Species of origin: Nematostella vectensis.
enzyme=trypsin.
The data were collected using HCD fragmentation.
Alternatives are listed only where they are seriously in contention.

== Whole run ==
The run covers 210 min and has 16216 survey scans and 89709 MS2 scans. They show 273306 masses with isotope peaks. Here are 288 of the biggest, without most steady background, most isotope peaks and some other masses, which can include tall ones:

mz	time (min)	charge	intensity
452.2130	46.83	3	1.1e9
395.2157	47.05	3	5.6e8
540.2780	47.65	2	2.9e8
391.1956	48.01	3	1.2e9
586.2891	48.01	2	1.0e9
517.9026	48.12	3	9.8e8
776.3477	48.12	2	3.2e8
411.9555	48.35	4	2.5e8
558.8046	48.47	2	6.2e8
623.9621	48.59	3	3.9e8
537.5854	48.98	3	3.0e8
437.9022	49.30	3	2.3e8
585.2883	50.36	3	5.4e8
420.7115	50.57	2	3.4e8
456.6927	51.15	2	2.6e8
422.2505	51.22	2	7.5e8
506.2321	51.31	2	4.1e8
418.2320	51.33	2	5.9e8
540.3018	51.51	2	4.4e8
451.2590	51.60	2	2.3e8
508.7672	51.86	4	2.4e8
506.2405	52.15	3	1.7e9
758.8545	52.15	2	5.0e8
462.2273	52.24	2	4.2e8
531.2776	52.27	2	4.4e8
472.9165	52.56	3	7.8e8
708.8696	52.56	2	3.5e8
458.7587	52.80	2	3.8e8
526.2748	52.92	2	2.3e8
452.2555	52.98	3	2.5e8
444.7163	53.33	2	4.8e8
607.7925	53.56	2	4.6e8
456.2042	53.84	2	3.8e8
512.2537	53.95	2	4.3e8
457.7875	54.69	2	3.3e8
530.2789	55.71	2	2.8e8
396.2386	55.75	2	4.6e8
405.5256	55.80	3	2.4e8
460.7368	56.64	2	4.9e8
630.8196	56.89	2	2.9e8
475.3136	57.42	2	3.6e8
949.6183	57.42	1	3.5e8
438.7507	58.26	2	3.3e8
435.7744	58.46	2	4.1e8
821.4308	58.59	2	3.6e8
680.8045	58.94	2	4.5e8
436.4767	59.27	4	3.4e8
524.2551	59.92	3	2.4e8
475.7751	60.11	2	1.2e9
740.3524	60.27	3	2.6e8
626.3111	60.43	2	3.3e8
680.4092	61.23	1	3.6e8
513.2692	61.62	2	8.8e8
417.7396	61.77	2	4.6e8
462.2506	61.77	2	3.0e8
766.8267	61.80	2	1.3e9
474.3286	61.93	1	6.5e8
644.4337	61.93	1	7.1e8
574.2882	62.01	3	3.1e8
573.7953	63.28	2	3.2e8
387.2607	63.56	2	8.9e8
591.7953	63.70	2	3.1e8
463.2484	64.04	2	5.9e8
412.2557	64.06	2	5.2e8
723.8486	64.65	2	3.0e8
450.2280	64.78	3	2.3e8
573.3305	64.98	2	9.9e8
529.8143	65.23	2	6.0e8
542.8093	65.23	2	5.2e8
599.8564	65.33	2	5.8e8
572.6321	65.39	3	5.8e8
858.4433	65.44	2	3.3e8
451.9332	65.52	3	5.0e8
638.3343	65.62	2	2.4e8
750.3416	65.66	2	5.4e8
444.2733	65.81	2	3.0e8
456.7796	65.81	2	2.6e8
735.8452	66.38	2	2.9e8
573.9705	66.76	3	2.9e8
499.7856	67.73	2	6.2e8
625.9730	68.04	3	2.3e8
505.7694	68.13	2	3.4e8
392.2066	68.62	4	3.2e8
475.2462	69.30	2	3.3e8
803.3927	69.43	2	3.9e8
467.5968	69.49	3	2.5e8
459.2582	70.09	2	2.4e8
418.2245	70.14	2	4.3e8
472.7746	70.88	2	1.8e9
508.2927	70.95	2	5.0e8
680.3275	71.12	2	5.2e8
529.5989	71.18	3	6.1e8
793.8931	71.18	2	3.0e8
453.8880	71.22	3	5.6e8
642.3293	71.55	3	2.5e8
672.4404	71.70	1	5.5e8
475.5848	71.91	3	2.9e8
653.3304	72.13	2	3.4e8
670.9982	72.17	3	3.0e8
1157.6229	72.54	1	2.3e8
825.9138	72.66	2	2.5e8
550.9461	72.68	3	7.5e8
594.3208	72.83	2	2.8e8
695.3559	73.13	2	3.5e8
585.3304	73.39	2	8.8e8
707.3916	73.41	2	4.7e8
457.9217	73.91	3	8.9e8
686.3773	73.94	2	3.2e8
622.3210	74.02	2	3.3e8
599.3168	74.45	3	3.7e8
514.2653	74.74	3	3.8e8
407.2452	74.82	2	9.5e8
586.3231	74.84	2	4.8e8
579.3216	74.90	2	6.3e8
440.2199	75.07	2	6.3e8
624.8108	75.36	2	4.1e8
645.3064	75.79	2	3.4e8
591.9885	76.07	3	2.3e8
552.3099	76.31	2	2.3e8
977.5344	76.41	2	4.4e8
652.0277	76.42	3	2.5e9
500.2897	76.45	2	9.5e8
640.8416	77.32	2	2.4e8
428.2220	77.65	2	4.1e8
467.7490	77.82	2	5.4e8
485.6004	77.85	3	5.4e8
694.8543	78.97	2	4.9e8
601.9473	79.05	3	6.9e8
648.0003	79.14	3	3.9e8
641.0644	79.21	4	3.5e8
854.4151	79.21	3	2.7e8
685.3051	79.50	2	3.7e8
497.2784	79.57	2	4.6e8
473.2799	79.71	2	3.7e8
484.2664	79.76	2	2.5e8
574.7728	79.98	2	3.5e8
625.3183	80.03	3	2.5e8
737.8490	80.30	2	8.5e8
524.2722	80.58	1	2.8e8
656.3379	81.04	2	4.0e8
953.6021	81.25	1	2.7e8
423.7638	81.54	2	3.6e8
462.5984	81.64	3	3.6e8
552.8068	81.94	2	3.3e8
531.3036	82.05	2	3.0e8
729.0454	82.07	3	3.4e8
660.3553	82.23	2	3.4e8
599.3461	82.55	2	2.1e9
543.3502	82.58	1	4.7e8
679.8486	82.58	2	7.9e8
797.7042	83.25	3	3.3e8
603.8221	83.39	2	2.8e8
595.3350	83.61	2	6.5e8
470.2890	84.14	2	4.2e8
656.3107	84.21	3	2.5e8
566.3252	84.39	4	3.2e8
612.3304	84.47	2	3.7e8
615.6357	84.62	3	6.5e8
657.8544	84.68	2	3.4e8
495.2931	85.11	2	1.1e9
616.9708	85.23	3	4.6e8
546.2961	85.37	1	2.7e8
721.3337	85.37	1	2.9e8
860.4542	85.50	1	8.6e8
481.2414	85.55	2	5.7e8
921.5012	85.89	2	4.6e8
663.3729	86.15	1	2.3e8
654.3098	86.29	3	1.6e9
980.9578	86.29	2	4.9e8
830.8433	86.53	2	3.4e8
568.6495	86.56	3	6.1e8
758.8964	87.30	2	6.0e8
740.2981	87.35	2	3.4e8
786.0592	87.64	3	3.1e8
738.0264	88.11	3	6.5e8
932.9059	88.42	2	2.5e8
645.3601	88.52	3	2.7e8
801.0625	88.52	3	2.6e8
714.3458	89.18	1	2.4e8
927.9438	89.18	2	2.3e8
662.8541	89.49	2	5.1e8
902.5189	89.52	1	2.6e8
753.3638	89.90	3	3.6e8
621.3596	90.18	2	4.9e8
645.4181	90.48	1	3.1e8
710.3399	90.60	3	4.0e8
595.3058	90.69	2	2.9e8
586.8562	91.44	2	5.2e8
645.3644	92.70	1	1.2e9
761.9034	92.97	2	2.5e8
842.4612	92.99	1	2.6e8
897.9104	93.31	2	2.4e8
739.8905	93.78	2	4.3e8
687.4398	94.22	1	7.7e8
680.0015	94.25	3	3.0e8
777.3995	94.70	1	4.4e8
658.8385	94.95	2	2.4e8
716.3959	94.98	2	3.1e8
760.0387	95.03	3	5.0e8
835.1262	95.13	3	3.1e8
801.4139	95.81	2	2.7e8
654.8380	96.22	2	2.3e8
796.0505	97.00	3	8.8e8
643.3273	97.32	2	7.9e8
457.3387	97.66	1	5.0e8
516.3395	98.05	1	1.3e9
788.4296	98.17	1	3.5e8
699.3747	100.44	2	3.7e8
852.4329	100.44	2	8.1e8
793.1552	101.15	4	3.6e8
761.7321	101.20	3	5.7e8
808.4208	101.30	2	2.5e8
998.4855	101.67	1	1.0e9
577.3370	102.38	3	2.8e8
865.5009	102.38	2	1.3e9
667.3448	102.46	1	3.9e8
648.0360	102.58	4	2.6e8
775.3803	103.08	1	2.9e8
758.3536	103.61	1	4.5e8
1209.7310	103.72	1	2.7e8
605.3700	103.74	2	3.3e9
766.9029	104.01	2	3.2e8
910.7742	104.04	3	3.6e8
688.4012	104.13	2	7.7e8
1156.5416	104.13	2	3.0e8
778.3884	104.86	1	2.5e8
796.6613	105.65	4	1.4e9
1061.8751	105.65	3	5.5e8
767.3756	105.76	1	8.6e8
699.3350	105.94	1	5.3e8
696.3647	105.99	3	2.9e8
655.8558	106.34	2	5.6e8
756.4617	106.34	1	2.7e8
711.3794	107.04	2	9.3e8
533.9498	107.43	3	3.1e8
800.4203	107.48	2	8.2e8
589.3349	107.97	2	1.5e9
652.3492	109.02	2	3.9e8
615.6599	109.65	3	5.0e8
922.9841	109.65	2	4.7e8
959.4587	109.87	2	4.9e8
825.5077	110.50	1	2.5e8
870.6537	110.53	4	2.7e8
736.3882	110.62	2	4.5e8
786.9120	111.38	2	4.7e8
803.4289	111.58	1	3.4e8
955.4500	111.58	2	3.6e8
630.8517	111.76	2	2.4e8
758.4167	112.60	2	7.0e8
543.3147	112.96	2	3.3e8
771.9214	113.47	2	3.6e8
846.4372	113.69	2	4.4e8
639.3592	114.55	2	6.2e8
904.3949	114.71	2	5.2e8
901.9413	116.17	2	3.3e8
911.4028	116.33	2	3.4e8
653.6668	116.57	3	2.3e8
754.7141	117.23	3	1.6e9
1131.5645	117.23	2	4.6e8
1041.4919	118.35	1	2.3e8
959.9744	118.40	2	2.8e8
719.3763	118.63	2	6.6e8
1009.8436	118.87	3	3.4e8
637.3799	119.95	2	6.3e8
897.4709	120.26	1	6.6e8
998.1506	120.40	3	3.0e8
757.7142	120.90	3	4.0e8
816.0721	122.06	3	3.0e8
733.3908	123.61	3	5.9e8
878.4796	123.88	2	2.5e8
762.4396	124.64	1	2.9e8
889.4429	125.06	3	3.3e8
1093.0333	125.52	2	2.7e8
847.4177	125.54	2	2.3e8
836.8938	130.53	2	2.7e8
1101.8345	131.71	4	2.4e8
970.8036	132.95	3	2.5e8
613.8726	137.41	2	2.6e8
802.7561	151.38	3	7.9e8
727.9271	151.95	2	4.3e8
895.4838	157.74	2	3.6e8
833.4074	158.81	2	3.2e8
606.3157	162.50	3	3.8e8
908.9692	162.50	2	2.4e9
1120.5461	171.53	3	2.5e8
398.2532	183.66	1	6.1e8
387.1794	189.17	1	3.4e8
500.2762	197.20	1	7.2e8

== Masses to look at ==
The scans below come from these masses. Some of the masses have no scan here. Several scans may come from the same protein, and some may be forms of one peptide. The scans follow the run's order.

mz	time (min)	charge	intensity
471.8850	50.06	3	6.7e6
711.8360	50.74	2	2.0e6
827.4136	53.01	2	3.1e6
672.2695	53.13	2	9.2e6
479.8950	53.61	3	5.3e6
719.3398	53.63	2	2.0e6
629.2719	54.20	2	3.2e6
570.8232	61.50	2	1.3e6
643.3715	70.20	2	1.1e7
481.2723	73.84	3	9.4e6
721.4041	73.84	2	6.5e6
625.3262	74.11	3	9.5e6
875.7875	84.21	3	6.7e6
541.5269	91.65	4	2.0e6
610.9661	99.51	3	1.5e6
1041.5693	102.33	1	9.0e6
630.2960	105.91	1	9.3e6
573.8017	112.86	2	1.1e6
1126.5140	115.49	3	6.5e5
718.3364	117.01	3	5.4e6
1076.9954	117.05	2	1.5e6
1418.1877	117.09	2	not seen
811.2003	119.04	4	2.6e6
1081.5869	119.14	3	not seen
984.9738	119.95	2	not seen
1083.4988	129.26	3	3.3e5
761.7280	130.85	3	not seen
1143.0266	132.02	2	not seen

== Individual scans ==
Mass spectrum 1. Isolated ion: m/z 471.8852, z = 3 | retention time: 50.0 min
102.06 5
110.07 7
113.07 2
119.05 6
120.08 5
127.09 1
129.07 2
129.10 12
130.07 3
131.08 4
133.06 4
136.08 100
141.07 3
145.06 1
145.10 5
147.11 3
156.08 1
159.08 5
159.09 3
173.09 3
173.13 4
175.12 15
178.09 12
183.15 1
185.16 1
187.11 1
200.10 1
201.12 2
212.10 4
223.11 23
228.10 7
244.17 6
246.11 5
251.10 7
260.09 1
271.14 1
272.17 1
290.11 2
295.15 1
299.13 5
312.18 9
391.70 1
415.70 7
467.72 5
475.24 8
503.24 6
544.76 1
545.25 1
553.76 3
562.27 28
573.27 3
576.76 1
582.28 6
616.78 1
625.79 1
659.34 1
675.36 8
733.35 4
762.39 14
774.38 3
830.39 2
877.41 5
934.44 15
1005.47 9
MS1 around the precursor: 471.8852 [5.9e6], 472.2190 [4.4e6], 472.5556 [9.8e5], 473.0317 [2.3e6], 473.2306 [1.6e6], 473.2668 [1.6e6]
Identified fragments:
* 175.12 = y1 +R
* 312.18 = y2 +H
* 475.24 = y3 +Y
* 562.27 = y4 +S
* 675.36 = y5 +L
* 762.39 = y6 +S
* 877.41 = y7 +D
* 934.44 = y8 +G
* 467.72 = y8^2
* 1005.47 = y9 +A
* 503.24 = y9^2
* 553.76 = y10^2 +T
* 582.28 = y11^2 +G
* 625.79 = y12^2 +S
* 251.10 = b2 +YS
* 295.15 = y2-NH3
* 545.25 = y4-NH3
* 544.76 = y10-H2O^2
* 573.27 = y11-H2O^2
* 616.78 = y12-H2O^2
* 290.11 = b3-H2O
* 223.11 = a2
* 129.07 = int. AG
* 131.08 = int. GT-CO
* 141.07 = int. GT-H2O
* 145.06 = int. SG
* 145.10 = int. TA-CO
* 159.08 = int. GT
* 173.09 = int. TA
* 173.13 = int. SL-CO
* 201.12 = int. SL
* 228.10 = int. SGT-H2O
* 246.11 = int. SGT
* 260.09 = int. GDS
* 110.07 = Imm-H
* 136.08 = Imm-Y
Possible identities:
1. YSGTAGDSLSYHR (confidence 99%)
Protein: Fibrinogen C-terminal domain-containing protein (NEMVEDRAFT_v1g214077, A7SLD8)

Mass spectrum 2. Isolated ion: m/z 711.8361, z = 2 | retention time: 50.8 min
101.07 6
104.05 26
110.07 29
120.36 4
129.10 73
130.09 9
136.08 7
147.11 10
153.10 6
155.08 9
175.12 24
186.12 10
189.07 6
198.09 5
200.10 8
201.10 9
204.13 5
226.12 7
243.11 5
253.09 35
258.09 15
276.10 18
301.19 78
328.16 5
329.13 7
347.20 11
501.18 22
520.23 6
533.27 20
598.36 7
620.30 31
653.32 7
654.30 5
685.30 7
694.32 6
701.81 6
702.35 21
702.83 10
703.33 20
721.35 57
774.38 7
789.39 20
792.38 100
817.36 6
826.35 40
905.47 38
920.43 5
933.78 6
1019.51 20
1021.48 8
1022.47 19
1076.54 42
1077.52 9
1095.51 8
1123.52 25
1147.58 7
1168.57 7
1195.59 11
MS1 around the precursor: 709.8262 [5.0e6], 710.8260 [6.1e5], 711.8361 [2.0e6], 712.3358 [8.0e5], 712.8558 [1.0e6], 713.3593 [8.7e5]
Identified fragments:
* 175.12 = y1 +R
* 347.20 = y3 +AT
* 533.27 = y5 +GE
* 620.30 = y6 +S
* 721.35 = y7 +T
* 792.38 = y8 +A
* 905.47 = y9 +L
* 1019.51 = y10 +N
* 1076.54 = y11 +G
* 1147.58 = y12 +A
* 189.07 = b2 +MG
* 276.10 = b3 +S
* 774.38 = y8-H2O
* 258.09 = b3-H2O
* 329.13 = b4-H2O
* 501.18 = b6-NH3
* 685.30 = b8-NH3
* 702.83 = parent-H2O^2
* 703.33 = parent-NH3^2
* 243.11 = int. AGN
* 104.05 = Imm-M
Possible identities:
1. MGSAGNLATSGEATR (confidence 99%)
Protein: Uncharacterized protein (NEMVEDRAFT_v1g20232, A7S157)

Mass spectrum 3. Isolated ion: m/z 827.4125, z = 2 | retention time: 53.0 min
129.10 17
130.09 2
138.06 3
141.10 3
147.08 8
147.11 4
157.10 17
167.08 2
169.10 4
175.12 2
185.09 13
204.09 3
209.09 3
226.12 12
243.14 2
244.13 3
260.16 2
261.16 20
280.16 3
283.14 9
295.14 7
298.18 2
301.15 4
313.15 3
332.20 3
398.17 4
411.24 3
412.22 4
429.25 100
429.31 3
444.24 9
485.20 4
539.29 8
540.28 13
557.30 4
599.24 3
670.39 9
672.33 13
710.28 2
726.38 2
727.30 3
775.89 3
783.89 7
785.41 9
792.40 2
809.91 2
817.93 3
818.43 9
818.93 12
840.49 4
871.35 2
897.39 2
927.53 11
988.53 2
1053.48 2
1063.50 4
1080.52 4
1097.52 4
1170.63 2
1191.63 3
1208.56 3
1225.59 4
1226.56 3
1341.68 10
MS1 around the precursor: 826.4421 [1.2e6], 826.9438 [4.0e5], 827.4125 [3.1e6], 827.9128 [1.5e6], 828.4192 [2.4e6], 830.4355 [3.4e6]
Identified fragments:
* 147.11 = y1 +K
* 261.16 = y2 +N
* 332.20 = y3 +A
* 429.25 = y4 +P
* 557.30 = y5 +Q
* 670.39 = y6 +L
* 840.49 = y8 +GL
* 927.53 = y9 +S
* 1341.68 = y13
* 783.89 = y15^2 +PQ
* 185.09 = b2 +SP
* 313.15 = b3 +Q
* 485.20 = b5 +GD
* 599.24 = b6 +N
* 727.30 = b7 +Q
* 871.35 = b9 +SG
* 1097.52 = b11 +LL
* 1225.59 = b12 +Q
* 129.10 = y1-H2O
* 130.09 = y1-NH3
* 243.14 = y2-H2O
* 244.13 = y2-NH3
* 412.22 = y4-NH3
* 540.28 = y5-NH3
* 167.08 = b2-H2O
* 295.14 = b3-H2O
* 710.28 = b7-NH3
* 1208.56 = b12-NH3
* 157.10 = a2
* 141.10 = int. PA-CO
* 169.10 = int. PA
* 226.12 = int. PQ
* 283.14 = int. PQG
* 398.17 = int. PQGD
Possible identities:
1. SPQGDNQSGLLQPANK (confidence 99%)
Protein: Uncharacterized protein (NEMVEDRAFT_v1g20232, A7S157)

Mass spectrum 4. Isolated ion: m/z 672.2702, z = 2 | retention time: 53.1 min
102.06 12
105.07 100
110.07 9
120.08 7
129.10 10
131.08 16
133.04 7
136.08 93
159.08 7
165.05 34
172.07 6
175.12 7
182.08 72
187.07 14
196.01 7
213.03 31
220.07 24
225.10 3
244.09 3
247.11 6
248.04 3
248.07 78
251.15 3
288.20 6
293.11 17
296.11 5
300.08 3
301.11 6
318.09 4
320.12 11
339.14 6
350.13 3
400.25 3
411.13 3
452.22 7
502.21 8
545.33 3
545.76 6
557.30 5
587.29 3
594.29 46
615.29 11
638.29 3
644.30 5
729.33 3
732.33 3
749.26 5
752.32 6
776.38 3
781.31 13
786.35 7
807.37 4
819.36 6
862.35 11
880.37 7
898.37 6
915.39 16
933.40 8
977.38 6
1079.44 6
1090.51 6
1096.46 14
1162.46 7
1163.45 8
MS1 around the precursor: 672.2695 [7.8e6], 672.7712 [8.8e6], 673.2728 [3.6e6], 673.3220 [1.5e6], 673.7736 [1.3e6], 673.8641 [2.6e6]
Identified fragments:
* 182.08 = y1 +Y
* 732.33 = y6
* 819.36 = y7 +S
* 933.40 = y8 +N
* 1096.46 = y9 +Y
* 248.07 = b2 +SC[+57.0215]
* 411.13 = b3 +Y
* 749.26 = b6 +NSH
* 862.35 = b7 +L
* 1162.46 = b10 +NGE
* 293.11 = y2-H2O
* 350.13 = y3-H2O
* 915.39 = y8-H2O
* 1079.44 = y9-NH3
* 220.07 = a2
* 159.08 = int. GE-CO
* 172.07 = int. NG
* 187.07 = int. GE
* 225.10 = int. SH
* 251.15 = int. HL
* 301.11 = int. NGE
* 339.14 = int. NSH
* 452.22 = int. NSHL
* 502.21 = int. YNSH
* 102.06 = Imm-E
* 110.07 = Imm-H
* 133.04 = Imm-C(cam)
* 136.08 = Imm-Y
* 1163.45 = b10+i
Possible identities:
1. SC[+57.0215]YNSHLNGEY (confidence 99%)
Protein: Fibrinogen C-terminal domain-containing protein (NEMVEDRAFT_v1g214077, A7SLD8)

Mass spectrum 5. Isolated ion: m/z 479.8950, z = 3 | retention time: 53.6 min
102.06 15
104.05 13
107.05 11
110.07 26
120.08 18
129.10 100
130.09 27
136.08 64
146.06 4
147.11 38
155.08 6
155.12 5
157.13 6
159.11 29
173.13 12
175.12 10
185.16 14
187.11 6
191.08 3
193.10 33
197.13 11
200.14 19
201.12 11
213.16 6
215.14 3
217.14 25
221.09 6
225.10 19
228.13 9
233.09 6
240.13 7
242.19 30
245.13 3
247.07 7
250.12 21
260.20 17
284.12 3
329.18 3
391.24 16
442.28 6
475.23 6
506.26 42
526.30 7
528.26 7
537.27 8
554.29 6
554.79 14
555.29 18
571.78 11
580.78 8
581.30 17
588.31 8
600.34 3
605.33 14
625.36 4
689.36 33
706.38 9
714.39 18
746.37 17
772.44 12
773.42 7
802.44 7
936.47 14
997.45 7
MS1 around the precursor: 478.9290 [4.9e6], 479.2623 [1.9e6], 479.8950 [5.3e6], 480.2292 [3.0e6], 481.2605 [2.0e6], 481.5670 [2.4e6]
Identified fragments:
* 147.11 = y1 +K
* 260.20 = y2 +L
* 391.24 = y3 +M
* 506.26 = y4 +D
* 605.33 = y5 +V
* 706.38 = y6 +T
* 936.47 = y8 +TE
* 537.27 = y9^2 +H
* 580.78 = y10^2 +S
* 129.10 = y1-H2O
* 130.09 = y1-NH3
* 242.19 = y2-H2O
* 588.31 = y5-NH3
* 689.36 = y6-NH3
* 528.26 = y9-H2O^2
* 571.78 = y10-H2O^2
* 250.12 = a2
* 102.06 = Imm-E
* 104.05 = Imm-M
* 110.07 = Imm-H
* 136.08 = Imm-Y
Possible identities:
1. NYSHTETVDMLK (confidence 99%)
Protein: Uncharacterized protein (NEMVEDRAFT_v1g20232, A7S157)

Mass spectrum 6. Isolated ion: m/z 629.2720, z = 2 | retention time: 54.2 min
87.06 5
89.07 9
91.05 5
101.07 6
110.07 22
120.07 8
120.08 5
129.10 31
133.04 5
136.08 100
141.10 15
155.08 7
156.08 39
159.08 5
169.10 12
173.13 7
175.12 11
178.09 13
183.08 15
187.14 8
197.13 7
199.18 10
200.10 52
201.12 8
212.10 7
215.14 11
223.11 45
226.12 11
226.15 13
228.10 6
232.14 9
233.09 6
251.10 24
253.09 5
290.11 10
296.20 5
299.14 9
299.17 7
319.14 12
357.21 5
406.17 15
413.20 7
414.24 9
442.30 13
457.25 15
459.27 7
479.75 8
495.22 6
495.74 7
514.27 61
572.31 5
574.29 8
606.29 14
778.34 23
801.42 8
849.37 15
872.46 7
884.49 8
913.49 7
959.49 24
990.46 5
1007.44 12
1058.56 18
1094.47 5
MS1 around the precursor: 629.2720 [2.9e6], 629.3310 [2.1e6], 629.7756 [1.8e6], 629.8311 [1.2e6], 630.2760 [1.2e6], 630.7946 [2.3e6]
Against scan 1, this peptide measures about 156.10 Da lighter. Shared peaks include that scan's b2. Shifted by that mass: scan 1's y2 to 156.08 (y1 here), y3 to 319.14 (y2 here), y4 to 406.17 (y3 here), y6 to 606.29 (y5 here), y8 to 778.34 (y7 here).
Identified fragments:
* 156.08 = y1 +H
* 319.14 = y2 +Y
* 406.17 = y3 +S
* 606.29 = y5 +SL
* 778.34 = y7 +GD
* 849.37 = y8 +A
* 1007.44 = y10 +GT
* 1094.47 = y11 +S
* 251.10 = b2 +YS
* 495.22 = y10-H2O^2
* 233.09 = b2-H2O
* 290.11 = b3-H2O
* 223.11 = a2
* 110.07 = Imm-H
* 136.08 = Imm-Y
Possible identities:
1. YSGTAGDSLSYH (confidence 99%)
Protein: Fibrinogen C-terminal domain-containing protein (NEMVEDRAFT_v1g214077, A7SLD8)

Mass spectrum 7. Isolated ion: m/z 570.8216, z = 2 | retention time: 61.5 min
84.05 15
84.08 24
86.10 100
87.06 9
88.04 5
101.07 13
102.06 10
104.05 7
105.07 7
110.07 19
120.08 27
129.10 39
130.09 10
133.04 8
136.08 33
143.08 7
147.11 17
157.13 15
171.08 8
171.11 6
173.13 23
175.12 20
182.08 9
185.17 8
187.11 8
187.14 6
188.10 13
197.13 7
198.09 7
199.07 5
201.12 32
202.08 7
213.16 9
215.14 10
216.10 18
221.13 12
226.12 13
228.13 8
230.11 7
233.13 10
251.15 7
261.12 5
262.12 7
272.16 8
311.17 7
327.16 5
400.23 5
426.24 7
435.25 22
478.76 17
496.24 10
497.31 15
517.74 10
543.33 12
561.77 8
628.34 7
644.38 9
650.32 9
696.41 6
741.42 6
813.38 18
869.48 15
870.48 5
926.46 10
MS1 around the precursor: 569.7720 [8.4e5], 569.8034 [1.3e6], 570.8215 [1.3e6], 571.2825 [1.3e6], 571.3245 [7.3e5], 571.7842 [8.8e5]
Identified fragments:
* 175.12 = y1 +R
* 543.33 = y5
* 644.38 = y6 +T
* 869.48 = y8 +PQ
* 435.25 = y8^2
* 201.12 = b2 +SL
* 272.16 = b3 +A
* 426.24 = y8-H2O^2
* 173.13 = a2
* 327.16 = int. PQT
* 84.05 = Imm-Q-NH3
* 86.10 = Imm-L/I
* 101.07 = Imm-Q
Possible identities:
1. SLAPQTPLTGR (confidence 70%)
2. another sequence or form (confidence 30%)
Protein: Retinoblastoma-like protein 1 (NEMVEDRAFT_v1g239885, A7RQ05), if the peptide is right

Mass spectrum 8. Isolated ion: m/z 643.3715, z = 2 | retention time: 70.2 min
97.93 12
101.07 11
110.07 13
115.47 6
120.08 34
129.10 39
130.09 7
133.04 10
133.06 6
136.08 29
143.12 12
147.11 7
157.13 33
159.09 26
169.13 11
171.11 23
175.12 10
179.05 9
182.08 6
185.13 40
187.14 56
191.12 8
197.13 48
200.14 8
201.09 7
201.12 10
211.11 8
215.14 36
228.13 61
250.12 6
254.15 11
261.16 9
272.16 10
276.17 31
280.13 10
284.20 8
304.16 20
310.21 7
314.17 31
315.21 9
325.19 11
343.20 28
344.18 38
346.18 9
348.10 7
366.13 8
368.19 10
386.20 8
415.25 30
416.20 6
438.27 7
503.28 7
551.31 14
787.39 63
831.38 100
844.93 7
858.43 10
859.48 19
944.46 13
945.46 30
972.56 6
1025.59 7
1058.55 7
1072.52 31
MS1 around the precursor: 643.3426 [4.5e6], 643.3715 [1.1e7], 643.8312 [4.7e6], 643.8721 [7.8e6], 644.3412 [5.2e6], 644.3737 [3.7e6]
Identified fragments:
* 147.11 = y1 +K
* 261.16 = y2 +N
* 503.28 = y4 +IE
* 859.48 = y7 +IDK
* 551.31 = y9^2 +EI
* 185.13 = b2 +LA
* 314.17 = b3 +E
* 1025.59 = b9
* 129.10 = y1-H2O
* 130.09 = y1-NH3
* 157.13 = a2
Possible identities:
1. LAEIIDKIENK (confidence 90%)
Protein: Uncharacterized protein (NEMVEDRAFT_v1g248025, A7SXZ3)

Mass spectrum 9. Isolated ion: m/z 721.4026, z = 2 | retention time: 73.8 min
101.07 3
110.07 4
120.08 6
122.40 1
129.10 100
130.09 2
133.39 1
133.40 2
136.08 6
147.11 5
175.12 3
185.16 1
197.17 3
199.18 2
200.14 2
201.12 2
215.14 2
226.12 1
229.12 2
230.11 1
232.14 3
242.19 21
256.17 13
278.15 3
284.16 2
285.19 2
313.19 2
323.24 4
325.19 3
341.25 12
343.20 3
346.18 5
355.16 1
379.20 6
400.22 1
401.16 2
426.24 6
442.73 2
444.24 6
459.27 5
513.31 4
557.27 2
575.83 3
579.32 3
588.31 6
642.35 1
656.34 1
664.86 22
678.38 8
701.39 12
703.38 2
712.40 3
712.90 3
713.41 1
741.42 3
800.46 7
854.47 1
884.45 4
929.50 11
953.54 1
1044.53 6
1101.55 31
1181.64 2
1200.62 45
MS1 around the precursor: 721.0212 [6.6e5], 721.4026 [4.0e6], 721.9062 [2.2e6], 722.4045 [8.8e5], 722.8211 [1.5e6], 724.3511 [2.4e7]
Identified fragments:
* 175.12 = y1 +R
* 232.14 = y2 +G
* 346.18 = y3 +N
* 459.27 = y4 +I
* 588.31 = y5 +E
* 701.39 = y6 +L
* 800.46 = y7 +V
* 929.50 = y8 +E
* 1044.53 = y9 +D
* 1101.55 = y10 +G
* 1200.62 = y11 +V
* 664.86 = y12^2 +K
* 242.19 = b2 +IK
* 341.25 = b3 +V
* 513.31 = b5 +GD
* 642.35 = b6 +E
* 741.42 = b7 +V
* 656.34 = y12-NH3^2
* 323.24 = b3-H2O
* 712.40 = parent-H2O^2
* 712.90 = parent-NH3^2
* 201.12 = int. EV-CO
* 229.12 = int. EV
* 285.19 = int. KVG
* 400.22 = int. KVGD
* 401.16 = int. VGDE
Possible identities:
1. IKVGDEVLEINGR (confidence 99%)
Protein: Uncharacterized protein (NEMVEDRAFT_v1g20232, A7S157)

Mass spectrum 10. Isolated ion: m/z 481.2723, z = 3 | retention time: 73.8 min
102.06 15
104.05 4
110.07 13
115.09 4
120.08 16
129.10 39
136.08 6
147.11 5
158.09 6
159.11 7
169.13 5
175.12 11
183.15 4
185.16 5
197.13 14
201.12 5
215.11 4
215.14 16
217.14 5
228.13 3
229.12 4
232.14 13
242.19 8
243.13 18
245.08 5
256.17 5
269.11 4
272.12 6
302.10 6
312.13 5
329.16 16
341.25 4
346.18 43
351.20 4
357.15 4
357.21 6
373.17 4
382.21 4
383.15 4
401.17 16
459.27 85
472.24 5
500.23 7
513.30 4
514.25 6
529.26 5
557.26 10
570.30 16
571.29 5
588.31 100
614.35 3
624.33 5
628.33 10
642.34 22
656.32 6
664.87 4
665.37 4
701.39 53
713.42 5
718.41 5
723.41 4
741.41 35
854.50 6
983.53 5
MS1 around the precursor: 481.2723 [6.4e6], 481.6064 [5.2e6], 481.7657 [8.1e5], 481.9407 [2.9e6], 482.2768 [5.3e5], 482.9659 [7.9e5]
Same neutral mass as scan 9, in a different charge state and at about the same time. The peaks in common include scan 9's b7, y1, y2, y3, y4, y5, y6 and y12^2.
Identified fragments:
* 175.12 = y1 +R
* 232.14 = y2 +G
* 346.18 = y3 +N
* 459.27 = y4 +I
* 588.31 = y5 +E
* 701.39 = y6 +L
* 351.20 = y6^2
* 664.87 = y12^2
* 242.19 = b2 +IK
* 341.25 = b3 +V
* 513.30 = b5 +GD
* 642.34 = b6 +E
* 741.41 = b7 +V
* 854.50 = b8 +L
* 983.53 = b9 +E
* 158.09 = y1-NH3
* 215.11 = y2-NH3
* 329.16 = y3-NH3
* 570.30 = y5-H2O
* 514.25 = y9-NH3^2
* 624.33 = b6-H2O
* 723.41 = b7-H2O
* 614.35 = a6
* 713.42 = a7
* 201.12 = int. EV-CO
* 215.14 = int. LE-CO
* 228.13 = int. IN
* 229.12 = int. EV
* 243.13 = int. LE
* 245.08 = int. DE
* 272.12 = int. VGD
* 302.10 = int. GDE
* 401.17 = int. VGDE
* 102.06 = Imm-E
* 665.37 = y12^2+i
Possible identities:
1. IKVGDEVLEINGR (confidence 99%)
Protein: Uncharacterized protein (NEMVEDRAFT_v1g20232, A7S157)

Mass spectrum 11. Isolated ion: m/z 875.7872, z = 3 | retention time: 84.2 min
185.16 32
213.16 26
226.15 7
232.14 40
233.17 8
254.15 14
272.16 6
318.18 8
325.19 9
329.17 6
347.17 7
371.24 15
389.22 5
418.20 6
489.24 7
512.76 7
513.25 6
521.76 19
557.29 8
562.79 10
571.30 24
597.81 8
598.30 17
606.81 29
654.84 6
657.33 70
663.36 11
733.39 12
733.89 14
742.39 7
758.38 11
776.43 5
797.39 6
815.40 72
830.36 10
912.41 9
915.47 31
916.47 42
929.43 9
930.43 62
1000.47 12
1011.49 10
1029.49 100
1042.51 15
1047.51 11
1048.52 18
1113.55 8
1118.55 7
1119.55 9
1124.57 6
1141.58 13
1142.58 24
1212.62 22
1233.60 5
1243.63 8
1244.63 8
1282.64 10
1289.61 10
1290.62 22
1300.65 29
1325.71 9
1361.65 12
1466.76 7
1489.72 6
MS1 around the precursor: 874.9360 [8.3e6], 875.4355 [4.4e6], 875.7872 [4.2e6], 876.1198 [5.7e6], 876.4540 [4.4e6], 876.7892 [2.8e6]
Identified fragments:
* 232.14 = y2 +GR
* 347.17 = y3 +D
* 418.20 = y4 +A
* 489.24 = y5 +A
* 657.33 = y7 +PA
* 329.17 = y7^2
* 758.38 = y8 +T
* 815.40 = y9 +G
* 930.43 = y10 +D
* 1029.49 = y11 +V
* 1142.58 = y12 +I
* 1243.63 = y13 +T
* 1300.65 = y14 +G
* 213.16 = b2 +IV
* 1042.51 = b10
* 521.76 = b10^2
* 1141.58 = b11 +V
* 571.30 = b11^2
* 1212.62 = b12 +A
* 606.81 = b12^2
* 1325.71 = b13 +I
* 663.36 = b13^2
* 742.39 = b15^2 +GT
* 797.39 = y9-H2O
* 912.41 = y10-H2O
* 1011.49 = y11-H2O
* 1282.64 = y14-H2O
* 512.76 = b10-H2O^2
* 513.25 = b10-NH3^2
* 562.79 = b11-NH3^2
* 597.81 = b12-H2O^2
* 598.30 = b12-NH3^2
* 654.84 = b13-NH3^2
* 733.39 = b15-H2O^2
* 185.16 = a2
* 254.15 = int. IGT-H2O
* 272.16 = int. IGT
* 733.89 = b15-H2O^2+i
* 1244.63 = y13+i
Possible identities:
1. IVGGKEDNTQVAIGTIVDGTPAAADGR (confidence 99%)
Protein: Uncharacterized protein (NEMVEDRAFT_v1g20232, A7S157)
Probable second peptide in the scan: FLGAAGNAMPTSC[+57.0215]VPVR (2+), giving b3 318.18, y3 371.24, b4 389.22, y8 915.47

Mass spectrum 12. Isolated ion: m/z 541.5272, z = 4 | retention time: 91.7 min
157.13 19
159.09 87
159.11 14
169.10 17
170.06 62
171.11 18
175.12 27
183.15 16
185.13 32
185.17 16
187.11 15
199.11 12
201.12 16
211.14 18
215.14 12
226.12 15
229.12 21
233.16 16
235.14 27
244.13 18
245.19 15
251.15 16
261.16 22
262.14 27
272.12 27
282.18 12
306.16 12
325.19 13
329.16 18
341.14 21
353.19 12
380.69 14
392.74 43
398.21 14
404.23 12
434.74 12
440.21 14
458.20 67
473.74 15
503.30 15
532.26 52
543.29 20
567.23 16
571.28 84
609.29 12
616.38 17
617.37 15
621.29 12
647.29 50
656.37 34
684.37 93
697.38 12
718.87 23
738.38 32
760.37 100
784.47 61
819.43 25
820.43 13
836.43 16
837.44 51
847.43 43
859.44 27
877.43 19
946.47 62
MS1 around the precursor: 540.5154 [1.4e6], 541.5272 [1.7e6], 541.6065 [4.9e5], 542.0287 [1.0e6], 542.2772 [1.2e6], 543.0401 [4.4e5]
Identified fragments:
* 175.12 = y1 +R
* 532.26 = y4 +GYH
* 647.29 = y5 +D
* 760.37 = y6 +I
* 380.69 = y6^2
* 859.44 = y7 +V
* 946.47 = y8 +S
* 473.74 = y8^2
* 609.29 = y11^2 +DGV
* 329.16 = b3 +RGD
* 458.20 = b4 +E
* 571.28 = b5 +I
* 684.37 = b6 +L
* 847.43 = b7 +Y
* 543.29 = a5
* 656.37 = a6
* 819.43 = a7
* 226.12 = int. GVS-H2O
* 244.13 = int. GVS
* 272.12 = int. VDG
Possible identities:
1. RGDEILYVDGVSVIDGYHR (confidence 99%)
Protein: Uncharacterized protein (NEMVEDRAFT_v1g20232, A7S157)

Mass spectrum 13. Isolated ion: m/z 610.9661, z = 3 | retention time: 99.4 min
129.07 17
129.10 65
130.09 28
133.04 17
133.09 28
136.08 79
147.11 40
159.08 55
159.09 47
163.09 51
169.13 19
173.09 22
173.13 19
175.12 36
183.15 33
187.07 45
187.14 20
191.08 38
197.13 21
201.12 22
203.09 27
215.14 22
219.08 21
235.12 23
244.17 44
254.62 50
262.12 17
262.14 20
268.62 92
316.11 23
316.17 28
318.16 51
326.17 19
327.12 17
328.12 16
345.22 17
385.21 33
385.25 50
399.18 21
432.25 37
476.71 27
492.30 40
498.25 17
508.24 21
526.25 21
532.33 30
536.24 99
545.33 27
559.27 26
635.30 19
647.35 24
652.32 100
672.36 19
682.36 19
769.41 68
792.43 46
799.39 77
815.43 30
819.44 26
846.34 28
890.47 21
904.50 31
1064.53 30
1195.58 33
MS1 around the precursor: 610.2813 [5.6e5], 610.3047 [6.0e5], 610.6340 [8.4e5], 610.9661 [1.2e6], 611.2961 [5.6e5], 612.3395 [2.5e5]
Identified fragments:
* 147.11 = y1 +K
* 262.14 = y2 +D
* 432.25 = y4 +GL
* 545.33 = y5 +L
* 1064.53 = y9
* 1195.58 = y10 +M
* 399.18 = b4
* 536.24 = b5 +H
* 268.62 = b5^2
* 635.30 = b6 +V
* 318.16 = b6^2
* 476.71 = b9^2 +MGE
* 129.10 = y1-H2O
* 130.09 = y1-NH3
* 508.24 = a5
* 262.12 = int. GFG
* 159.09 = Imm-W
Possible identities:
1. HGFGHVMGEFWLGLDK as its M+1 isotope (confidence 99%)
Protein: Fibrinogen C-terminal domain-containing protein (NEMVEDRAFT_v1g214077, A7SLD8)

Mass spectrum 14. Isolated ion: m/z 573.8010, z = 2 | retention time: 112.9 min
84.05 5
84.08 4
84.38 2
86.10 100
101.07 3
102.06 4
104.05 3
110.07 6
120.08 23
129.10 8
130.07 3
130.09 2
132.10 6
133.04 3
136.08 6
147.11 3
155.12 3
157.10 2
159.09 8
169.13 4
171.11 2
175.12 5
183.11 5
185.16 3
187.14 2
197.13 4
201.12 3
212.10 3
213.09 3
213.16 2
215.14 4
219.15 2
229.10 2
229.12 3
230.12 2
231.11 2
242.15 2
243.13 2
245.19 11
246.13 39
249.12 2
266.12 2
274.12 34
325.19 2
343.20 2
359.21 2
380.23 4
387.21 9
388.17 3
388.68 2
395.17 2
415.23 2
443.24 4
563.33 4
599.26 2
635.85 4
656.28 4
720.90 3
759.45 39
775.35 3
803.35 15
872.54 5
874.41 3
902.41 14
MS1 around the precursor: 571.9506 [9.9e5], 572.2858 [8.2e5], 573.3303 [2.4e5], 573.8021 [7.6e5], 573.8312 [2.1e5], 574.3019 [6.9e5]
Identified fragments:
* 132.10 = y1 +L
* 245.19 = y2 +I
* 266.12 = b3 +GAH
* 395.17 = b4 +E
* 599.26 = b6 +GF
* 656.28 = b7 +G
* 803.35 = b8 +F
* 902.41 = b9 +V
* 101.07 = a2
* 775.35 = a8
* 185.16 = int. VI-CO
* 213.16 = int. VI
* 84.05 = Imm-E-H2O
* 86.10 = Imm-L/I
* 102.06 = Imm-E
* 110.07 = Imm-H
* 120.08 = Imm-F
Possible identities:
1. GAHEGFGFVIL (confidence 99%)
Protein: Uncharacterized protein (NEMVEDRAFT_v1g20232, A7S157)

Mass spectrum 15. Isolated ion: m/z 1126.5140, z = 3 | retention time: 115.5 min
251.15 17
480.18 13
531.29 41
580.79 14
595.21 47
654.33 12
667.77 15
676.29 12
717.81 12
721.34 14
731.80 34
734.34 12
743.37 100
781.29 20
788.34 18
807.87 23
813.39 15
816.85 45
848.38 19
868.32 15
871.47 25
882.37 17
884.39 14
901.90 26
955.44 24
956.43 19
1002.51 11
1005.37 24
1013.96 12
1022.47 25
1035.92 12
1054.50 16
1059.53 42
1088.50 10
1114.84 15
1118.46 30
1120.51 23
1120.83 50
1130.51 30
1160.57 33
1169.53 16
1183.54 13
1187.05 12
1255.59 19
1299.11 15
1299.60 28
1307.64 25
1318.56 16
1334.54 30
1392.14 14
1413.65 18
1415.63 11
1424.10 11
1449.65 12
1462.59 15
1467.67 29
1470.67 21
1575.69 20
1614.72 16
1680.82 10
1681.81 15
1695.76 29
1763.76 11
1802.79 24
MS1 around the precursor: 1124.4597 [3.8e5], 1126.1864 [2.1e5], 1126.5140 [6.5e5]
Identified fragments:
* 721.34 = y6
* 884.39 = y7 +Y
* 955.44 = y8 +A
* 1183.54 = y10 +EV
* 1695.76 = y14
* 848.38 = y14^2
* 813.39 = b8
* 1054.50 = b11 +PSG
* 1169.53 = b12 +D
* 1413.65 = b14 +ML
* 1470.67 = b15 +G
* 1680.82 = b17 +PL
* 1088.50 = b21-NH3^2
* 1681.81 = b17+i
Possible identities:
1. KGPLNGDMPSGDMLGPLPDNWEVAYTETNEK as its M+2 isotope (confidence 85%)
2. another sequence or form (confidence 15%)
Protein: Uncharacterized protein (NEMVEDRAFT_v1g20232, A7S157)

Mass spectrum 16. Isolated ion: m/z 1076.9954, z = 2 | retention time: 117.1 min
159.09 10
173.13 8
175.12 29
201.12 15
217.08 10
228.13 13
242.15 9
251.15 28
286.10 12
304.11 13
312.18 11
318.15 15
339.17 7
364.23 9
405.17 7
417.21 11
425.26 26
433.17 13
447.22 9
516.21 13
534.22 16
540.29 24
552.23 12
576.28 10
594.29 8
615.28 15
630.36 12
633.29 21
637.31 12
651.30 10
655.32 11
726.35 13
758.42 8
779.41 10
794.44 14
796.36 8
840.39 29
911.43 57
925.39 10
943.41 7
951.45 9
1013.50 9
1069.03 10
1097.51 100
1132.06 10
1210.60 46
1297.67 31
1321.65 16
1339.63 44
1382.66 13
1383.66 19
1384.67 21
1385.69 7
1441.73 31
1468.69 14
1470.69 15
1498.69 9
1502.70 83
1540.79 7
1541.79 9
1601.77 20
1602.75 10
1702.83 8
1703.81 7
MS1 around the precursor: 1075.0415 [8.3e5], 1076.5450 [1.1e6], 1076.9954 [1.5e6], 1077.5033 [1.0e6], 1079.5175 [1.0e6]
Identified fragments:
* 175.12 = y1 +R
* 312.18 = y2 +H
* 425.26 = y3 +L
* 540.29 = y4 +D
* 655.32 = y5 +D
* 726.35 = y6 +A
* 840.39 = y7 +N
* 911.43 = y8 +A
* 1097.51 = y9 +W
* 1210.60 = y10 +I
* 1339.63 = y11 +E
* 1502.70 = y12 +Y
* 1601.77 = y13 +V
* 1702.83 = y14 +T
* 217.08 = b2 +TD
* 304.11 = b3 +S
* 552.23 = b5 +FT
* 651.30 = b6 +V
* 943.41 = b8 +YE
* 1498.69 = b13
* 637.31 = y5-H2O
* 286.10 = b3-H2O
* 433.17 = b4-H2O
* 534.22 = b5-H2O
* 633.29 = b6-H2O
* 796.36 = b7-H2O
* 925.39 = b8-H2O
* 1470.69 = a13
* 173.13 = int. TV-CO
* 201.12 = int. TV
* 251.15 = int. LH
* 159.09 = Imm-W
Possible identities:
1. TDSFTVYEIWANADDLHR (confidence 90%)
Protein: Uncharacterized protein (NEMVEDRAFT_v1g248025, A7SXZ3)

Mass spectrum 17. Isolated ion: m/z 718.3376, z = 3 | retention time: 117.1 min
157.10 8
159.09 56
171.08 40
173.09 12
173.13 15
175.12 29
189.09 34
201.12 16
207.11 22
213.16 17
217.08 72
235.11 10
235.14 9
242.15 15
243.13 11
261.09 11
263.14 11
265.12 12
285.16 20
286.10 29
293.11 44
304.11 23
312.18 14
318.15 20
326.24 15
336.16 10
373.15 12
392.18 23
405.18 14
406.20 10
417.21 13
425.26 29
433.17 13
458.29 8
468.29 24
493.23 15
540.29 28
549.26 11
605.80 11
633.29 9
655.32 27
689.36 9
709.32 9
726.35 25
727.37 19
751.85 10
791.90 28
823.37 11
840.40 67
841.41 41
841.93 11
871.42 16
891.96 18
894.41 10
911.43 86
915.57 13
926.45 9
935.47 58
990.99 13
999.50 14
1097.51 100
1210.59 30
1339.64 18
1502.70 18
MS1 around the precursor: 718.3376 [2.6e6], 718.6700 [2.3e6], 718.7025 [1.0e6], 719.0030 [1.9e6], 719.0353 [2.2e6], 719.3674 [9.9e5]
The same neutral mass as scan 16, in a different charge state and at about the same time. The peaks in common include scan 16's y5, y6, y7, y8, y9, y10, y11 and y12.
Identified fragments:
* 175.12 = y1 +R
* 312.18 = y2 +H
* 425.26 = y3 +L
* 540.29 = y4 +D
* 655.32 = y5 +D
* 726.35 = y6 +A
* 840.40 = y7 +N
* 911.43 = y8 +A
* 1097.51 = y9 +W
* 549.26 = y9^2
* 1210.59 = y10 +I
* 605.80 = y10^2
* 1339.64 = y11 +E
* 1502.70 = y12 +Y
* 751.85 = y12^2
* 217.08 = b2 +TD
* 304.11 = b3 +S
* 823.37 = y7-NH3
* 894.41 = y8-NH3
* 286.10 = b3-H2O
* 433.17 = b4-H2O
* 633.29 = b6-H2O
* 189.09 = a2
* 173.13 = int. TV-CO
* 201.12 = int. TV
* 207.11 = int. SF-CO
* 235.11 = int. SF
* 235.14 = int. VY-CO
* 243.13 = int. EI
* 263.14 = int. VY
* 265.12 = int. YE-CO
* 293.11 = int. YE
* 318.15 = int. SFT-H2O
* 336.16 = int. SFT
* 392.18 = int. VYE
* 406.20 = int. YEI
* 493.23 = int. TVYE
* 159.09 = Imm-W
Possible identities:
1. TDSFTVYEIWANADDLHR (confidence 99%)
Protein: Uncharacterized protein (NEMVEDRAFT_v1g248025, A7SXZ3)

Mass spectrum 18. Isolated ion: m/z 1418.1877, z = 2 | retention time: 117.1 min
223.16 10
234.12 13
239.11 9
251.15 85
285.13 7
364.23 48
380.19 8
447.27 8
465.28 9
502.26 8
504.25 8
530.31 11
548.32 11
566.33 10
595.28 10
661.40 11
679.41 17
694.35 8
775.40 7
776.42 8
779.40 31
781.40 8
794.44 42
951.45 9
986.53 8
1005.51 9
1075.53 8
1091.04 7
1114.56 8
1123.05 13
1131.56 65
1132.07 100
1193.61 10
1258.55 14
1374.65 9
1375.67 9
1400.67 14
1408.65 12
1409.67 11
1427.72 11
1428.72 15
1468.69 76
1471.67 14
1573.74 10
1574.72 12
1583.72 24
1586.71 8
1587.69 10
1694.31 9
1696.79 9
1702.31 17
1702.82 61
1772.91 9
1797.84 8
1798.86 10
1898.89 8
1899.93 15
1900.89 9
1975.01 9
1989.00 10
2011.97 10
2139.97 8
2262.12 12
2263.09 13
Identified fragments:
* 986.53 = y8
* 1427.72 = y12
* 239.11 = b2 +TH
* 595.28 = b5 +QEV
* 694.35 = b6 +V
* 781.40 = b7 +S
* 1586.71 = b14-NH3
* 1428.72 = y12+i
Possible identities:
1. THQEVVSMFQSMPTNEPIELDMIR as its M+3 isotope (confidence 35%)
2. HLESQKNGVM[+15.9949]NFSFGPRSQPVDWR as its M+3 isotope (confidence 10%)
3. another sequence or form (confidence 55%)
Different peptides fit this precursor.
Protein: Uncharacterized protein (NEMVEDRAFT_v1g20232, A7S157), if the peptide is right

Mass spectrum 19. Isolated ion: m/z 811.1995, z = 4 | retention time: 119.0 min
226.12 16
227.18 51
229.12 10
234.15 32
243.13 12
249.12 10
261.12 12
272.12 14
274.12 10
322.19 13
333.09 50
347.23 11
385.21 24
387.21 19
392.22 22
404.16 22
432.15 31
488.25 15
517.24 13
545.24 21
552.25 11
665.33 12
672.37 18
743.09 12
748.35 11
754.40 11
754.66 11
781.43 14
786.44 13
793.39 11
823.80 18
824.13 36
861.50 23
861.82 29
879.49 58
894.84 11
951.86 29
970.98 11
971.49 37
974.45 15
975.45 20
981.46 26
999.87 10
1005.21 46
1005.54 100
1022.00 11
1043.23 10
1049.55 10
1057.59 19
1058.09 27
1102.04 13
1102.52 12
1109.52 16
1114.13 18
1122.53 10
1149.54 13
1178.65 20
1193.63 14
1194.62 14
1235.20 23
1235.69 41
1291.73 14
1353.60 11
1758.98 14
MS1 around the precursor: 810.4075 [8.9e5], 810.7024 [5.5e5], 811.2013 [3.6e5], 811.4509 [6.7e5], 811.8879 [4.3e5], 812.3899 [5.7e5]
Identified fragments:
* 234.15 = y2 +SK
* 347.23 = y3 +I
* 781.43 = y14^2
* 879.49 = y16^2 +PV
* 1057.59 = y19^2 +NNK
* 1114.13 = y20^2 +I
* 743.09 = y20^3
* 1178.65 = y21^2 +E
* 1235.20 = y22^2 +L
* 823.80 = y22^3
* 1291.73 = y23^2 +I
* 861.50 = y23^3
* 951.86 = y26^3 +GDV
* 1005.21 = y27^3 +C[+57.0215]
* 227.18 = b2 +LL
* 387.21 = b3 +C[+57.0215]
* 272.12 = int. GDV
* 333.09 = int. C[+57.0215]GD
* 385.21 = int. GDVI
* 432.15 = int. C[+57.0215]GDV
* 488.25 = int. PVAGY
* 824.13 = y22^3+i
* 1005.54 = y27^3+i
* 1058.09 = y19^2+i
Possible identities:
1. LLC[+57.0215]GDVILEINNKPVAGYTRPDVLELISK as its M+2 isotope (confidence 90%)
Protein: Uncharacterized protein (NEMVEDRAFT_v1g20232, A7S157)

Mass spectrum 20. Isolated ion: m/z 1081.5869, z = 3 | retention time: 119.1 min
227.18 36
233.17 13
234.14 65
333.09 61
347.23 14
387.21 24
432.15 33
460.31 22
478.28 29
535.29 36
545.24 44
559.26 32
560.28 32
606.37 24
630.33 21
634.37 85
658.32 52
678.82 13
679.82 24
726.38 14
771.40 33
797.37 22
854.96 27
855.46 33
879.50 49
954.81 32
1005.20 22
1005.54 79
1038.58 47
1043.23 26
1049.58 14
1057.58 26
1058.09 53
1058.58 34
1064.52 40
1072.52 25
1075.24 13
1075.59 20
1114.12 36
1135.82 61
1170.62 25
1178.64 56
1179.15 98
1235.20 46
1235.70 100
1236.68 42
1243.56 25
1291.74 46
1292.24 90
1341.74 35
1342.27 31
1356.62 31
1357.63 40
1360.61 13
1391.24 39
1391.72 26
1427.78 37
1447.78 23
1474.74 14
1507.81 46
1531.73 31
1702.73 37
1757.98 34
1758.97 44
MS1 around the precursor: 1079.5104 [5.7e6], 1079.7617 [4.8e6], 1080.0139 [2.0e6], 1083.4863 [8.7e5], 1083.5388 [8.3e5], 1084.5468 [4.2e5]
Identified fragments:
* 234.14 = y2 +SK
* 347.23 = y3 +I
* 460.31 = y4 +L
* 1757.98 = y16
* 879.50 = y16^2
* 1058.09 = y19^2 +NN[+0.9840]K
* 1179.15 = y21^2 +EI
* 1235.70 = y22^2 +L
* 1292.24 = y23^2 +I
* 1341.74 = y24^2 +V
* 1427.78 = y26^2 +GD
* 1507.81 = y27^2 +C[+57.0215]
* 1043.23 = y28^3 +L
* 227.18 = b2 +LL
* 387.21 = b3 +C[+57.0215]
* 559.26 = b5 +GD
* 658.32 = b6 +V
* 771.40 = b7 +I
* 1391.24 = b25^2
* 1447.78 = b26^2 +L
* 1049.58 = y19-NH3^2
* 1170.62 = y21-NH3^2
* 630.33 = a6
* 1075.24 = parent-NH3^3
* 333.09 = int. C[+57.0215]GD
* 432.15 = int. C[+57.0215]GDV
* 1758.97 = y16+i
Possible identities:
1. LLC[+57.0215]GDVILEINN[+0.9840]KPVAGYTRPDVLELISK as its M+2 isotope (confidence 45%)
2. LLC[+57.0215]GDVILEIN[+0.9840]NKPVAGYTRPDVLELISK as its M+2 isotope (confidence 35%)
3. LLC[+57.0215]GDVILEINNKPVAGYTRPDVLELISK as its M+3 isotope (confidence 10%)
Deamidation and a 13C precursor both add about 1 Da.
Protein: Uncharacterized protein (NEMVEDRAFT_v1g20232, A7S157)

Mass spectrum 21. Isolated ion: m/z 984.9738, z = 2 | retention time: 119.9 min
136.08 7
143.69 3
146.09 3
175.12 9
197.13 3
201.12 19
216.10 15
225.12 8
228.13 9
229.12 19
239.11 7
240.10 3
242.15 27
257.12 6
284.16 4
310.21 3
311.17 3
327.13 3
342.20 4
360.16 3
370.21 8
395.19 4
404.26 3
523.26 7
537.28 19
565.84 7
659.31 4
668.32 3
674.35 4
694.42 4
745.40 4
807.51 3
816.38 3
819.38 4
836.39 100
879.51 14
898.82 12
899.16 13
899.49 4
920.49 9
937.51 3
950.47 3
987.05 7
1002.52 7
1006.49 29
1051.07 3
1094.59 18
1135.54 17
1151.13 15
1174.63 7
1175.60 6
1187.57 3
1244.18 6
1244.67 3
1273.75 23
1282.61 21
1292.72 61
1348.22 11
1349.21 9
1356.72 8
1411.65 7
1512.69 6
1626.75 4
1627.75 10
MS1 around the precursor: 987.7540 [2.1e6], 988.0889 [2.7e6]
Identified fragments:
* 175.12 = y1 +R
* 537.28 = y4 +FNT
* 836.39 = y7 +PSD
* 1006.49 = y9 +GL
* 1135.54 = y10 +E
* 1282.61 = y11 +F
* 1411.65 = y12 +E
* 1512.69 = y13 +T
* 1626.75 = y14 +N
* 229.12 = b2 +DL
* 342.20 = b3 +I
* 668.32 = b6-H2O
* 816.38 = b7-NH3
* 201.12 = a2
* 1627.75 = y14+i
Possible identities:
1. DLINTEFEGLPSDFNTR as its M+1 isotope (confidence 99%)
Protein: Retinoblastoma-like protein 1 (NEMVEDRAFT_v1g239885, A7RQ05)

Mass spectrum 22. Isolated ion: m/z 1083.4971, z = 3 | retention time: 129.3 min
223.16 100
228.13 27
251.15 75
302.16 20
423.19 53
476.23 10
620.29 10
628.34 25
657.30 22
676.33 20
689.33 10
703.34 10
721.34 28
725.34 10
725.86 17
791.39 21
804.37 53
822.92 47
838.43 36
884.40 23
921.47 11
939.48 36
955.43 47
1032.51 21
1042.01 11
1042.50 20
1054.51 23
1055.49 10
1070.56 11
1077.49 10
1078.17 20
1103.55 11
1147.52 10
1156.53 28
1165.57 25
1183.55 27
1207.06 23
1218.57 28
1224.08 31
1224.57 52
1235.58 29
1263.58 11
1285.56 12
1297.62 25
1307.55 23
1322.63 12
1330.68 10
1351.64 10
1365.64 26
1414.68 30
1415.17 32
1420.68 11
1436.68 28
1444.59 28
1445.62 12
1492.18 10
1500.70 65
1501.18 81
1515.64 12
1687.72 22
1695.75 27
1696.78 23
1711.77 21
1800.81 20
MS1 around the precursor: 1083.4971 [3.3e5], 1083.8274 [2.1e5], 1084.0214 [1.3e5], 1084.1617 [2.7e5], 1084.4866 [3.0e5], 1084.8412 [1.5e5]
Identified fragments:
* 620.29 = y5
* 721.34 = y6 +T
* 884.40 = y7 +Y
* 955.43 = y8 +A
* 1054.51 = y9 +V
* 1183.55 = y10 +E
* 1695.75 = y14
* 1285.56 = b13
* 703.34 = y6-H2O
* 1351.64 = y11-H2O
* 1224.57 = y22-H2O^2
* 1077.49 = parent-NH3^3
Possible identities:
1. GPLNGDMPSGDMLGPLPDNWEVAYTETNEK as its M+1 isotope (confidence 85%)
2. another sequence or form (confidence 15%)
Protein: Uncharacterized protein (NEMVEDRAFT_v1g20232, A7S157)

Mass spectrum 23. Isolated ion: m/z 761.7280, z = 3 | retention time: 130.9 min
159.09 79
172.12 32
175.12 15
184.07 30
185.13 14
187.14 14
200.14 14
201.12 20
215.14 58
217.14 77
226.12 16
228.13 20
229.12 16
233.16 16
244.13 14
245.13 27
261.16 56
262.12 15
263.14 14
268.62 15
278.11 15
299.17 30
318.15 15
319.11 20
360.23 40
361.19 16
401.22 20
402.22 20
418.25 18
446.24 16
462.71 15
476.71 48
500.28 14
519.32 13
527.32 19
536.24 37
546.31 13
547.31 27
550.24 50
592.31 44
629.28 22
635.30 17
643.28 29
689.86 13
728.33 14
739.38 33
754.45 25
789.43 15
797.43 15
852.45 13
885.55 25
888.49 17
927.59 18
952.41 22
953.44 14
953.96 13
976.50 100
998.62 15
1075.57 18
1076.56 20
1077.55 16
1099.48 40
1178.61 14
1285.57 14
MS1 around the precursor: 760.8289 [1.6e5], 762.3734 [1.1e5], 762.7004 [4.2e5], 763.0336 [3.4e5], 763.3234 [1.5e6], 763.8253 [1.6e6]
Identified fragments:
* 885.55 = y8
* 998.62 = y9 +L
* 536.24 = b5
* 268.62 = b5^2
* 635.30 = b6 +V
* 318.15 = b6^2
* 952.41 = b9 +MGE
* 476.71 = b9^2
* 1099.48 = b10 +F
* 550.24 = b10^2
* 1285.57 = b11 +W
* 643.28 = b11^2
* 728.33 = b13^2 +LG
* 1076.56 = b19^2
* 953.96 = b17-H2O^2
* 262.12 = int. GFG
* 159.09 = Imm-W
Possible identities:
1. HGFGHVMGEFWLGLDKINLL (confidence 90%)
Protein: Fibrinogen C-terminal domain-containing protein (NEMVEDRAFT_v1g214077, A7SLD8)

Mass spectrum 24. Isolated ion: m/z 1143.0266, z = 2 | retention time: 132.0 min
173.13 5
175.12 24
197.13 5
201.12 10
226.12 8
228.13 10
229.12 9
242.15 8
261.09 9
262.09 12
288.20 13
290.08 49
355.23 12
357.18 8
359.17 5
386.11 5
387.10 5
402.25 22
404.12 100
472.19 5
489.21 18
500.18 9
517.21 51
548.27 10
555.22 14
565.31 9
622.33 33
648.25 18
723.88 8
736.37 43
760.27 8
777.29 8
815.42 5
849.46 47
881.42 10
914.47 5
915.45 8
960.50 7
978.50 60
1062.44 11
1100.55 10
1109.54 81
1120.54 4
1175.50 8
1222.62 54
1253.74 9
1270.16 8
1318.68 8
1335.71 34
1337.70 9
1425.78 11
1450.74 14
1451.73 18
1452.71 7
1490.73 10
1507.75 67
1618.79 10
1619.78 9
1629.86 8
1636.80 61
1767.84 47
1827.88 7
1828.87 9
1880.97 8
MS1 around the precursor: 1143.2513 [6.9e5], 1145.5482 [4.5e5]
Identified fragments:
* 175.12 = y1 +R
* 288.20 = y2 +L
* 402.25 = y3 +N
* 565.31 = y4 +Y
* 622.33 = y5 +G
* 736.37 = y6 +N
* 849.46 = y7 +L
* 978.50 = y8 +E
* 1109.54 = y9 +M
* 1222.62 = y10 +L
* 1335.71 = y11 +L
* 1450.74 = y12 +D
* 1507.75 = y13 +G
* 1636.80 = y14 +E
* 1767.84 = y15 +M
* 290.08 = b2 +C[+57.0215]E
* 404.12 = b3 +N
* 517.21 = b4 +L
* 648.25 = b5 +M
* 777.29 = b6 +E
* 1175.50 = b10
* 960.50 = y8-H2O
* 1318.68 = y11-NH3
* 1490.73 = y13-NH3
* 1618.79 = y14-H2O
* 1619.78 = y14-NH3
* 386.11 = b3-H2O
* 387.10 = b3-NH3
* 500.18 = b4-NH3
* 262.09 = a2
* 489.21 = a4
* 201.12 = int. DL-CO
* 228.13 = int. NL
* 229.12 = int. DL
* 261.09 = int. ME
* 357.18 = int. ENL
* 359.17 = int. NLM
Possible identities:
1. C[+57.0215]ENLMEGDLLMELNGYNLR as its M+1 isotope (confidence 99%)
Protein: Uncharacterized protein (NEMVEDRAFT_v1g20232, A7S157)

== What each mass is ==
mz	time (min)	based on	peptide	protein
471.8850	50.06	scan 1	YSGTAGDSLSYHR	Fibrinogen C-terminal domain-containing protein (A7SLD8)
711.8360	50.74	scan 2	MGSAGNLATSGEATR	Uncharacterized protein (A7S157)
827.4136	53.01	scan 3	SPQGDNQSGLLQPANK	Uncharacterized protein (A7S157)
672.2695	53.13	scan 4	SC[+57.0215]YNSHLNGEY	Fibrinogen C-terminal domain-containing protein (A7SLD8)
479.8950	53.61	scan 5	NYSHTETVDMLK	Uncharacterized protein (A7S157)
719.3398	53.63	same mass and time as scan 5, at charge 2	NYSHTETVDMLK	Uncharacterized protein (A7S157)
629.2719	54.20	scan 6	YSGTAGDSLSYH	Fibrinogen C-terminal domain-containing protein (A7SLD8)
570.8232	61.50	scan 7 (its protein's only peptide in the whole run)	SLAPQTPLTGR (uncertain)	Retinoblastoma-like protein 1 (A7RQ05), if the peptide is right (rests on one peptide)
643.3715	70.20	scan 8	LAEIIDKIENK	Uncharacterized protein (A7SXZ3)
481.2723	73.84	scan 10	IKVGDEVLEINGR	Uncharacterized protein (A7S157)
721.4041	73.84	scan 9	IKVGDEVLEINGR	Uncharacterized protein (A7S157)
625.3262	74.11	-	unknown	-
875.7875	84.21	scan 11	IVGGKEDNTQVAIGTIVDGTPAAADGR	Uncharacterized protein (A7S157)
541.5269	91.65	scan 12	RGDEILYVDGVSVIDGYHR	Uncharacterized protein (A7S157)
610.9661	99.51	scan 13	HGFGHVMGEFWLGLDK as its M+1 isotope	Fibrinogen C-terminal domain-containing protein (A7SLD8)
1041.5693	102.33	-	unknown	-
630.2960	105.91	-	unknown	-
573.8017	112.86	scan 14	GAHEGFGFVIL	Uncharacterized protein (A7S157)
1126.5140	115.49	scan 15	KGPLNGDMPSGDMLGPLPDNWEVAYTETNEK as its M+2 isotope	Uncharacterized protein (A7S157)
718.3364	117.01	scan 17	TDSFTVYEIWANADDLHR	Uncharacterized protein (A7SXZ3)
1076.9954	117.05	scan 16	TDSFTVYEIWANADDLHR	Uncharacterized protein (A7SXZ3)
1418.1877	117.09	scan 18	THQEVVSMFQSMPTNEPIELDMIR as its M+3 isotope (only a guess)	Uncharacterized protein (A7S157), if the peptide is right
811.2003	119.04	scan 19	LLC[+57.0215]GDVILEINNKPVAGYTRPDVLELISK as its M+2 isotope	Uncharacterized protein (A7S157)
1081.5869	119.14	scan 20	LLC[+57.0215]GDVILEINN[+0.9840]KPVAGYTRPDVLELISK as its M+2 isotope (uncertain)	Uncharacterized protein (A7S157)
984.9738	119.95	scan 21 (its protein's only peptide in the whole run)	DLINTEFEGLPSDFNTR as its M+1 isotope	Retinoblastoma-like protein 1 (A7RQ05) (rests on one peptide)
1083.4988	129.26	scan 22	GPLNGDMPSGDMLGPLPDNWEVAYTETNEK as its M+1 isotope	Uncharacterized protein (A7S157)
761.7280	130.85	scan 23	HGFGHVMGEFWLGLDKINLL	Fibrinogen C-terminal domain-containing protein (A7SLD8)
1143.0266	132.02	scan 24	C[+57.0215]ENLMEGDLLMELNGYNLR as its M+1 isotope	Uncharacterized protein (A7S157)

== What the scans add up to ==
- Scans 1, 4, 6, 13 and 23: 5 peptides of Fibrinogen C-terminal domain-containing protein (NEMVEDRAFT_v1g214077, A7SLD8). These scans cover residues 36-55, 98-110 and 140-150 of its 181 residues.
- Scans 2, 3, 5, 9, 10, 11, 12, 14, 15, 19, 20, 22 and 24: 11 peptides of Uncharacterized protein (NEMVEDRAFT_v1g20232, A7S157). These scans cover residues 54-82, 210-240, 450-465, 545-575, 624-638, 698-724, 727-745, 849-859 and 1092-1104 of its 1130 residues. Scan 18 may belong here too.
- Scans 8, 16 and 17: 2 peptides of Uncharacterized protein (NEMVEDRAFT_v1g248025, A7SXZ3). These scans cover residues 193-203 and 267-284 of its 319 residues.